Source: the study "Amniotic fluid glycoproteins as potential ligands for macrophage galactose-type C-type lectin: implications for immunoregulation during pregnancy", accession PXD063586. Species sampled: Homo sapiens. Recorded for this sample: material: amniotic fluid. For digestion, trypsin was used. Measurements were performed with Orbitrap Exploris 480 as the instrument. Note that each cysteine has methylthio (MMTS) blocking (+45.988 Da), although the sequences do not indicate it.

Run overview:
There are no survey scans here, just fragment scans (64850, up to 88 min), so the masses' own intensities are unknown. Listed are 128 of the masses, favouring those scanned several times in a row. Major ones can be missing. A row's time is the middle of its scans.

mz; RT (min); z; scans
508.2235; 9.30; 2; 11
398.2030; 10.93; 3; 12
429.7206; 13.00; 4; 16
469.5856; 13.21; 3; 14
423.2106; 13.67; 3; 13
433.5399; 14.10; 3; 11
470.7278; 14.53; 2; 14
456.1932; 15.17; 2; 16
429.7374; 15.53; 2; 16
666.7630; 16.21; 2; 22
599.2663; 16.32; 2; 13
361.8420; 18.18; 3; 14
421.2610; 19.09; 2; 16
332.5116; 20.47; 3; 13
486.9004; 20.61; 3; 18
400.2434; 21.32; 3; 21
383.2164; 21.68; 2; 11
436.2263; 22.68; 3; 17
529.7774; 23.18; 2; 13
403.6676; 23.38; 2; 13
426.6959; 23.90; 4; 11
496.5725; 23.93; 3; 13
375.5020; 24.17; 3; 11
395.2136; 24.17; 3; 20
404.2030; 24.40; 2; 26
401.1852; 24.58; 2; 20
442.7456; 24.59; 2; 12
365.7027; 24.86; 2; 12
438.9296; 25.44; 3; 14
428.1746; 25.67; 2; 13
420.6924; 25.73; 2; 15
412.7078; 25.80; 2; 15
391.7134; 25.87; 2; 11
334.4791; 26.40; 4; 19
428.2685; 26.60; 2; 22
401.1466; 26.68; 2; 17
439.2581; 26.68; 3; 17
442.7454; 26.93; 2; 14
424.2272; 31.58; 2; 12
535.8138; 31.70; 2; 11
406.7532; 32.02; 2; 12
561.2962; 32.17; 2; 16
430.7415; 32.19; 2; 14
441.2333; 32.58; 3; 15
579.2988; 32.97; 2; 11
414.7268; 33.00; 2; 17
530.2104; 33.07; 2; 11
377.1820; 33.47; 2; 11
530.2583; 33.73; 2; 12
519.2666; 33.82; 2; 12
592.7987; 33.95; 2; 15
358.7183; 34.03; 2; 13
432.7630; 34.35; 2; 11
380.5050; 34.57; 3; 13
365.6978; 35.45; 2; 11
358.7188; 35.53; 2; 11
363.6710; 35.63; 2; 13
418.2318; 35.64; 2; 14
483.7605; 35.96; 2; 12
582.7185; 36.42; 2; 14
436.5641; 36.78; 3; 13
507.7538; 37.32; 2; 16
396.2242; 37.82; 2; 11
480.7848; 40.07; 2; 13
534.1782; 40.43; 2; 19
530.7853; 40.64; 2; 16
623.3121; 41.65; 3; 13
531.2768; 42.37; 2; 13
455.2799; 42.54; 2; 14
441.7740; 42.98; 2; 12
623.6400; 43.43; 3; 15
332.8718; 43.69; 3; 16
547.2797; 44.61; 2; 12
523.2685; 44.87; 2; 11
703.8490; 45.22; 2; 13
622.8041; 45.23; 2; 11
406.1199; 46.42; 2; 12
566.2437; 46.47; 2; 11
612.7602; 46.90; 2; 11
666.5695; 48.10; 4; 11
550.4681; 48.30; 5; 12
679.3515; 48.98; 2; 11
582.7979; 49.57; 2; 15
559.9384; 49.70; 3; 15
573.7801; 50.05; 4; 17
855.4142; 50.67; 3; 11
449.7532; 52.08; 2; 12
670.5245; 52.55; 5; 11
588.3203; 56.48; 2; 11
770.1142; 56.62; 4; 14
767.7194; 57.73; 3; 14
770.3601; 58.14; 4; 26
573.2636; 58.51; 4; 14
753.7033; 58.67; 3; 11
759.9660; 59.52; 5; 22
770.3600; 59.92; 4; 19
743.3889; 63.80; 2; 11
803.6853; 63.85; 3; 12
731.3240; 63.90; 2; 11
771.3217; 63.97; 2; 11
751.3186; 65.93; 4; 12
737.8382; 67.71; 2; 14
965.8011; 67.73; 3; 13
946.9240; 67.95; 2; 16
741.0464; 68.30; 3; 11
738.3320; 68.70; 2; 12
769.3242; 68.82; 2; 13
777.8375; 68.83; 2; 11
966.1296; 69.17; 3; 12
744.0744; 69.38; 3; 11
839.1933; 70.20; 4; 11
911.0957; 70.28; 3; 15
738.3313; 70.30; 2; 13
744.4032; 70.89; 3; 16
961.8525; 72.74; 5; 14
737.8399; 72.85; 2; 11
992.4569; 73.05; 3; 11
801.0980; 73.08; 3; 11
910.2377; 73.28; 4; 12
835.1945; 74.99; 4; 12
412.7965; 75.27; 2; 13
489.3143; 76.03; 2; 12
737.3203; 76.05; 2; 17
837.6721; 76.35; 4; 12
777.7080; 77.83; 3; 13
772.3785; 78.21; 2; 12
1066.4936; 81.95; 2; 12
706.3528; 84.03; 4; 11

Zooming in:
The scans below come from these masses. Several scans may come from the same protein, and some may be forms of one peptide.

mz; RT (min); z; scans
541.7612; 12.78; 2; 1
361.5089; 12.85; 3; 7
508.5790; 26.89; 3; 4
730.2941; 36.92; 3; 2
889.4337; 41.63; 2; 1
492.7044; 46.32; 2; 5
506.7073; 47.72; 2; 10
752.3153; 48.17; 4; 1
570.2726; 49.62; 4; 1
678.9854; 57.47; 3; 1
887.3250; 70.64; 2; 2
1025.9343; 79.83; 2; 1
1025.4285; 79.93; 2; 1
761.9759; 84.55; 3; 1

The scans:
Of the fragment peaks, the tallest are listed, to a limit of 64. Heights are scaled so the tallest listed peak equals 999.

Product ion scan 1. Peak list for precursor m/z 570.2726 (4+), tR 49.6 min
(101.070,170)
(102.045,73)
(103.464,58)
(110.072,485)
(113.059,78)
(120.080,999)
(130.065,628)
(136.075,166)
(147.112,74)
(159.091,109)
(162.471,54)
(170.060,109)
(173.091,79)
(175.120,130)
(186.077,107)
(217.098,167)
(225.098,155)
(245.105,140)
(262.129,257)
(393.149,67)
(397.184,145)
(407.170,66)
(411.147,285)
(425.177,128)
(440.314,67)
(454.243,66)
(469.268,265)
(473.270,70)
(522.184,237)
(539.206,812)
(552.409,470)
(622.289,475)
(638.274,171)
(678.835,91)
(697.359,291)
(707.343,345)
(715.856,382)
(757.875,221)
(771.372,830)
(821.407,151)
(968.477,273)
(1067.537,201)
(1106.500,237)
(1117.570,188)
Assigned peaks:
  175.12 y1 +R
  411.15 y3 +CS
  539.21 y4 +Q
  638.27 y5 +V
  425.18 b4
  1106.50 b10
  622.29 b11²⁺ +H
  678.84 b12²⁺ +L
  707.34 b13²⁺ +G
  771.37 b14²⁺ +Q
  522.18 y4-NH3
  407.17 b4-H2O
  173.09 a2
  397.18 a4
  225.10 int. SH
  101.07 imm Q
  110.07 imm H
Top candidate: AESHPEVNIEHLGQVVQCSR
Chance of being right: 99%

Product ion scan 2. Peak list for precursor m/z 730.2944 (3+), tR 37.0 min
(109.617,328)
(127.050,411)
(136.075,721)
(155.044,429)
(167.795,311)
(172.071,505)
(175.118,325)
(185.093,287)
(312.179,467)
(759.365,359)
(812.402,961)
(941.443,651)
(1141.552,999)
Assigned peaks:
  175.12 y1 +R
  312.18 y2 +H
  812.40 y7
  941.44 y8 +E
  1141.55 y10 +SL
  172.07 b2 +GN
  155.04 b2-NH3
  136.08 imm Y
Top candidate: GNCGDSSSMYSLEGNTVEHR
Chance of being right: 90%

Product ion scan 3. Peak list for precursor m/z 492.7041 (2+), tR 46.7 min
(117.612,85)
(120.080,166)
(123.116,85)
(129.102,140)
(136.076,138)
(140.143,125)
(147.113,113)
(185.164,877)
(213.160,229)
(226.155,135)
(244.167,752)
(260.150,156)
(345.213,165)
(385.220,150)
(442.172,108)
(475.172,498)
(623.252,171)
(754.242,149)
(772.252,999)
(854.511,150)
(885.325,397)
Assigned peaks:
  147.11 y1 +K
  244.17 y2 +P
  345.21 y3 +T
  623.25 y5 +CE
  772.25 y6 +C
  885.33 y7 +L
  213.16 b2 +VL
  129.10 y1-H2O
  226.16 y2-H2O
  754.24 y6-H2O
  185.16 a2
Top candidate: VLCCETPK
Chance of being right: 99%

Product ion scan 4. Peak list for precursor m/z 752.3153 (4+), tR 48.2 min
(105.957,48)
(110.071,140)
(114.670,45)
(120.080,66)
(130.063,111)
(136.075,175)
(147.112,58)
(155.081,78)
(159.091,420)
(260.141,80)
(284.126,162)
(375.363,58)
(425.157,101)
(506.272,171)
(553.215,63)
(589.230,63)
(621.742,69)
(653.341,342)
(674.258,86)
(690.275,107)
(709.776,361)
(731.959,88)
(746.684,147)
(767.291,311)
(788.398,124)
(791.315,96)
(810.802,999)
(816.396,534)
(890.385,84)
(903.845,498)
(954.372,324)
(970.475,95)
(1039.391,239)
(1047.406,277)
Assigned peaks:
  147.11 y1 +K
  425.16 y3 +CE
  553.22 y4 +Q
  690.28 y5 +H
  791.32 y6 +T
  890.39 y7 +V
  1039.39 y8 +C
  674.26 y11²⁺ +GNH
  709.78 y12²⁺ +A
  767.29 y13²⁺ +D
  810.80 y14²⁺ +S
  903.85 y15²⁺ +W
  954.37 y16²⁺ +T
  1047.41 y18²⁺ +GE
  506.27 b5
  653.34 b6 +F
  816.40 b7 +Y
  970.48 b9 +PG
  155.08 int. PG
  284.13 int. PGE
  110.07 imm H
  120.08 imm F
  136.08 imm Y
  159.09 imm W
Top candidate: SPAHLFYPGETWSDAGNHCVTHQCEK
Chance of being right: 99%

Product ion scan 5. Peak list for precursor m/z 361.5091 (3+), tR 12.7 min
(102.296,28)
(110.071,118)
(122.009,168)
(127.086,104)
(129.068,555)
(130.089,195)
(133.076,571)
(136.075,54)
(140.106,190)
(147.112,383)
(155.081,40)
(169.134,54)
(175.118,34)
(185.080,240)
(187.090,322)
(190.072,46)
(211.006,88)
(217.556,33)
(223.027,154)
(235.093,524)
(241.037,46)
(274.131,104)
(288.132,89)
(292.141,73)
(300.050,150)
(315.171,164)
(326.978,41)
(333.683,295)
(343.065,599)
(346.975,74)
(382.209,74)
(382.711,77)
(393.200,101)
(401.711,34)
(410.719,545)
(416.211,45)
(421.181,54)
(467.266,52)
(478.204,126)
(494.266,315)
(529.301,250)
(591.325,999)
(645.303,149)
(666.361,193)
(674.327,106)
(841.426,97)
Assigned peaks:
  147.11 y1 +K
  529.30 y5
  666.36 y6 +H
  333.68 y6²⁺
  382.21 y7²⁺ +P
  410.72 y8²⁺ +G
  467.27 y9²⁺ +L
  401.71 y8-H2O²⁺
  122.01 a1
  235.09 a2
  292.14 int. GPH
  421.18 int. PHGE
  110.07 imm H
Top candidate: CLGPHGEPVK
Chance of being right: 99%

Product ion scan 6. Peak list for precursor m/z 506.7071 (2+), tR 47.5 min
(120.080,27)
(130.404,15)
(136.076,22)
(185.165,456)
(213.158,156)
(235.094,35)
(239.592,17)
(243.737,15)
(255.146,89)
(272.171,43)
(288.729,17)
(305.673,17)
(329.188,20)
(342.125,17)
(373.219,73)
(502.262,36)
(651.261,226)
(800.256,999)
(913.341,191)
Assigned peaks:
  272.17 y2 +PR
  373.22 y3 +T
  502.26 y4 +E
  651.26 y5 +C
  800.26 y6 +C
  913.34 y7 +L
  213.16 b2 +VL
  255.15 y2-NH3
  185.17 a2
Top candidate: VLCCETPR
Chance of being right: 99%

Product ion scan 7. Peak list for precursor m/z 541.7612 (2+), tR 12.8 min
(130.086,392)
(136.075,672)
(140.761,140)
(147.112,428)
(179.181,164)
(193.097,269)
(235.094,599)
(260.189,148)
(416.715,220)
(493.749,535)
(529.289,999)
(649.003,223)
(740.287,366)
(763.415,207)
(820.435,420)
Assigned peaks:
  147.11 y1 +K
  529.29 y5
  763.42 y7 +PH
  820.44 y8 +G
  740.29 b7
  130.09 y1-NH3
  235.09 a2
Top candidate: CLGPHGEPVK
Chance of being right: 99%

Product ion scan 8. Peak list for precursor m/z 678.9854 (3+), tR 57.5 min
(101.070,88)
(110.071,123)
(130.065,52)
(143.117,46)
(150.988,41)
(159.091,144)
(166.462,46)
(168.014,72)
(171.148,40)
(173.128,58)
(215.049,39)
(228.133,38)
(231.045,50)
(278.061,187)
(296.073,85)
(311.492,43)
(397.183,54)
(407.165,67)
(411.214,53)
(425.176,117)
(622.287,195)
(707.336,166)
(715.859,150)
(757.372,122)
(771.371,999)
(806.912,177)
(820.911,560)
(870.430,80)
Relative to scan 1, this peptide measures about 243.13 Da lighter. Shared peaks include scan 1's b4, b11²⁺, b13²⁺ and b14²⁺. Shifted by that mass: scan 1's y3 to 168.01 (y1 here), y4 to 296.07 (y2 here).
Assigned peaks:
  168.01 y1 +C
  296.07 y2 +Q
  757.37 y13²⁺
  425.18 b4
  622.29 b11²⁺
  707.34 b13²⁺ +LG
  771.37 b14²⁺ +Q
  820.91 b15²⁺ +V
  870.43 b16²⁺ +V
  278.06 y2-H2O
  407.17 b4-H2O
  397.18 a4
  228.13 int. NI
  101.07 imm Q
  110.07 imm H
Top candidate: AESHPEVNIEHLGQVVQC
Chance of being right: 90%

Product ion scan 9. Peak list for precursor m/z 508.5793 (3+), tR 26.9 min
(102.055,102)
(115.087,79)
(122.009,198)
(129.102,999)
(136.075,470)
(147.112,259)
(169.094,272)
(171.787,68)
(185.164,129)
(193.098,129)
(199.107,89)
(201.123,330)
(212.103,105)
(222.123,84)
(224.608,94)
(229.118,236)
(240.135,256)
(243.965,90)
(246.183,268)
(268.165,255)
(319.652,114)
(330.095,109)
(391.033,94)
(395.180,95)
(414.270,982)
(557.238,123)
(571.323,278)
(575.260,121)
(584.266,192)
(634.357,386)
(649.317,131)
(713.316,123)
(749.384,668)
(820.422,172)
Assigned peaks:
  147.11 y1 +K
  246.18 y2 +V
  414.27 y4 +PA
  634.36 y6 +GY
  749.38 y7 +N(deam)
  820.42 y8 +A
  584.27 y11²⁺ +PTC
  229.12 b2 +VE
  129.10 y1-H2O
  575.26 y11-H2O²⁺
  201.12 a2
  199.11 int. PT
  268.17 int. PAV
  102.06 imm E
  136.08 imm Y
Top candidate: VEKPTCAN(deam)GYPAVK
Chance of being right: 99%

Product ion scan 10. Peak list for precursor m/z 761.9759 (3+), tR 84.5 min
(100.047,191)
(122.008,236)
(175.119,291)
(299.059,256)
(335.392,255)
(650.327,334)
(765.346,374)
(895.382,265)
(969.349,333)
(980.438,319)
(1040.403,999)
Assigned peaks:
  175.12 y1 +R
  650.33 y5
  765.35 y6 +D
  980.44 y8 +SQ
  969.35 b8
  1040.40 b9 +A
Top candidate: DLAGHCYYALCSQDCQVVR via the M+2 peak
Chance of being right: 90%

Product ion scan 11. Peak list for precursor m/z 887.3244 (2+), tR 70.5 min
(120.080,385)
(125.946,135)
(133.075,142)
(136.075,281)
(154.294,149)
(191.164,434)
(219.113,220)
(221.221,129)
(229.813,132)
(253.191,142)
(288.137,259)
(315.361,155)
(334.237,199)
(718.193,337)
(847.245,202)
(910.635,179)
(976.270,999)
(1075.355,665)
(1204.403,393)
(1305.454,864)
Assigned peaks:
  718.19 y6
  847.25 y7 +E
  976.27 y8 +E
  1075.36 y9 +V
  1204.40 y10 +E
  1305.45 y11 +T
  219.11 b2 +AF
  288.14 b3-H2O
  120.08 imm F
  136.08 imm Y
Top candidate: AFSYTEVEECGCMGR
Chance of being right: 99%

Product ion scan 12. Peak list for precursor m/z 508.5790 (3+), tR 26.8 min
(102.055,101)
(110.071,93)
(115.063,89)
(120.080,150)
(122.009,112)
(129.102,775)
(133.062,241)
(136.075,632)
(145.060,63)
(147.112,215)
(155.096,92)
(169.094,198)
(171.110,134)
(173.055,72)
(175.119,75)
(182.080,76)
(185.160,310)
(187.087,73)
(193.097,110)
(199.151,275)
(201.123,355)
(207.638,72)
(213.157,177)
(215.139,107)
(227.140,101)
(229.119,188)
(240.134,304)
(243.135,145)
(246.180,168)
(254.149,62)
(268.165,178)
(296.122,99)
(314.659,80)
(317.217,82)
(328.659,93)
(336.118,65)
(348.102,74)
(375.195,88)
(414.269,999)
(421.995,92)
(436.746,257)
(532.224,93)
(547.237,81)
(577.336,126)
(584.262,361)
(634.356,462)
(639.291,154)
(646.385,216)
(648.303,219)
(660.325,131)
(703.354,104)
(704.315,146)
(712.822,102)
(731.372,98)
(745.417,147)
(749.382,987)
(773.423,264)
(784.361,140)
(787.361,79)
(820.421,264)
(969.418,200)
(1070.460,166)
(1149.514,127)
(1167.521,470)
The same precursor as scan 9 and at about the same time. Shared peaks include scan 9's b2, y1, y2, y4, y6, y7, y8 and y11²⁺.
Assigned peaks:
  147.11 y1 +K
  246.18 y2 +V
  317.22 y3 +A
  414.27 y4 +P
  207.64 y4²⁺
  577.34 y5 +Y
  634.36 y6 +G
  749.38 y7 +N(deam)
  375.20 y7²⁺
  820.42 y8 +A
  969.42 y9 +C
  1070.46 y10 +T
  1167.52 y11 +P
  584.26 y11²⁺
  648.30 y12²⁺ +K
  712.82 y13²⁺ +E
  229.12 b2 +VE
  704.32 b6
  129.10 y1-H2O
  1149.51 y11-H2O
  201.12 a2
  145.06 int. N(deam)G-CO
  173.06 int. N(deam)G
  268.17 int. PAV
  336.12 int. N(deam)GY
  348.10 int. PTC
  102.06 imm E
  136.08 imm Y
Top candidate: VEKPTCAN(deam)GYPAVK
Chance of being right: 99%

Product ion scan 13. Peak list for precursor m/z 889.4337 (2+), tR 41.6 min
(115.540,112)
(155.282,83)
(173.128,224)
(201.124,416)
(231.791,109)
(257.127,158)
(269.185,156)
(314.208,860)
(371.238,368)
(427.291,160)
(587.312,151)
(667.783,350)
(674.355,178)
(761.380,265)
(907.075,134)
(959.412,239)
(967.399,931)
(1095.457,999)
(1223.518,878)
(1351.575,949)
Assigned peaks:
  371.24 y3 +PVR
  587.31 y5 +SE
  761.38 y7 +SS
  967.40 y9 +GC
  1095.46 y10 +Q
  1223.52 y11 +Q
  1351.58 y12 +Q
  201.12 b2 +SL
  314.21 b3 +I
  427.29 b4 +I
  667.78 y12-NH3²⁺
  173.13 a2
  257.13 int. QQ
Top candidate: SLIIQQQGCSSSEPVR
Chance of being right: 99%

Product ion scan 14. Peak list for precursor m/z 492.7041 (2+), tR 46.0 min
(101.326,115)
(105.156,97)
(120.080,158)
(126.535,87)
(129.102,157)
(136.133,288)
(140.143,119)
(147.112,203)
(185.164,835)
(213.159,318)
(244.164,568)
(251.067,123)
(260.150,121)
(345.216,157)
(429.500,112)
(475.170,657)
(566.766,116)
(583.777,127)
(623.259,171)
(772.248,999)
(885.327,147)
Same precursor as scan 3. The peaks in common include scan 3's b2, y1, y2, y3, y5, y6 and y7.
Assigned peaks:
  147.11 y1 +K
  244.16 y2 +P
  345.22 y3 +T
  623.26 y5 +CE
  772.25 y6 +C
  885.33 y7 +L
  213.16 b2 +VL
  129.10 y1-H2O
  185.16 a2
Top candidate: VLCCETPK
Chance of being right: 99%

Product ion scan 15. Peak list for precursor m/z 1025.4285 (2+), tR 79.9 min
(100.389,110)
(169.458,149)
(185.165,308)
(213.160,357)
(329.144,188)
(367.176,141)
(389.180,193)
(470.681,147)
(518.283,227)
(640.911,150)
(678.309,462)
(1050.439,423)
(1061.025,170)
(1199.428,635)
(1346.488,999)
Assigned peaks:
  678.31 y6
  1050.44 y10
  1199.43 y11 +C
  1346.49 y12 +F
  213.16 b2 +VL
  185.17 a2
  329.14 int. VDN
Top candidate: VLVDNYFCGAEDGLSCPR
Chance of being right: 90%

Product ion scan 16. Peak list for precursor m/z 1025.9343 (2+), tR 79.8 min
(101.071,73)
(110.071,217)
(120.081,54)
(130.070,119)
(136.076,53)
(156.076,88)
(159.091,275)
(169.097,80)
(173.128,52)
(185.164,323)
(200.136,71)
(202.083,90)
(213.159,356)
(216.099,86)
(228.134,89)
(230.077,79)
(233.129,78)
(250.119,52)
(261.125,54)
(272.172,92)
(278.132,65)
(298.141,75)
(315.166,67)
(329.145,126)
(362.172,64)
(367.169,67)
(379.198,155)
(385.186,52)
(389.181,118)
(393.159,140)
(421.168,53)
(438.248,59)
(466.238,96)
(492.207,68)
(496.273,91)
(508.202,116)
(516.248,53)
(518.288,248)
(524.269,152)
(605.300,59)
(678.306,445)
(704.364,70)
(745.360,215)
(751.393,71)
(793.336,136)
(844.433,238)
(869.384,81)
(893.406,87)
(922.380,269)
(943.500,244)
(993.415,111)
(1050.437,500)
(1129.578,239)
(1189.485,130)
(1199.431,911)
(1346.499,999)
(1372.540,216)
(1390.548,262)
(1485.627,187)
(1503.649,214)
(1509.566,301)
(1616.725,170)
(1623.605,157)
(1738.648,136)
Assigned peaks:
  272.17 y2 +PR
  421.17 y3 +C
  508.20 y4 +S
  678.31 y6 +GL
  793.34 y7 +D
  922.38 y8 +E
  993.42 y9 +A
  1050.44 y10 +G
  1199.43 y11 +C
  1346.50 y12 +F
  1509.57 y13 +Y
  1623.61 y14 +N
  1738.65 y15 +D
  213.16 b2 +VL
  704.36 b6
  1372.54 b12
  524.27 b5-NH3
  185.16 a2
  202.08 int. DN-CO
  230.08 int. DN
  329.15 int. VDN
  492.21 int. VDNY
  120.08 imm F
  136.08 imm Y
Top candidate: VLVDNYFCGAEDGLSCPR via the M+1 peak
Chance of being right: 99%

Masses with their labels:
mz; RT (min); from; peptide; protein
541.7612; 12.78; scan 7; CLGPHGEPVK; MUC5AC
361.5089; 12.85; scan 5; CLGPHGEPVK; MUC5AC
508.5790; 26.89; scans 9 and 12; VEKPTCAN(deam)GYPAVK; MUC5AC
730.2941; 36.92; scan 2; GNCGDSSSMYSLEGNTVEHR; MUC5AC
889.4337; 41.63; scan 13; SLIIQQQGCSSSEPVR; MUC5AC
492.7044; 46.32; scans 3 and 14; VLCCETPK; MUC5AC
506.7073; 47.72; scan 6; VLCCETPR; MUC5AC
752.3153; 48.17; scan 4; SPAHLFYPGETWSDAGNHCVTHQCEK; MUC5AC
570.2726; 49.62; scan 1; AESHPEVNIEHLGQVVQCSR; MUC5AC
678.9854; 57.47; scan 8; AESHPEVNIEHLGQVVQC; MUC5AC
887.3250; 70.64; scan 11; AFSYTEVEECGCMGR; MUC5AC
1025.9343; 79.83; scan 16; VLVDNYFCGAEDGLSCPR via the M+1 peak; MUC5AC
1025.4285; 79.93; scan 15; VLVDNYFCGAEDGLSCPR; MUC5AC
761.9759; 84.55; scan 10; DLAGHCYYALCSQDCQVVR via the M+2 peak; MUC5AC

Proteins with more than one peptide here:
- Scans 1, 2, 3, 4, 5, 6, 7, 8, 9, 10, 11, 12, 13, 14, 15 and 16: 12 peptides of Mucin-5AC (MUC5AC, P98088). These scans cover residues 1838-1845, 2211-2218, 4678-4697, 4802-4820, 4891-4904, 4960-4977, 5278-5287, 5459-5484, 5538-5553, 5559-5578 and 5603-5617 of its 5654 residues.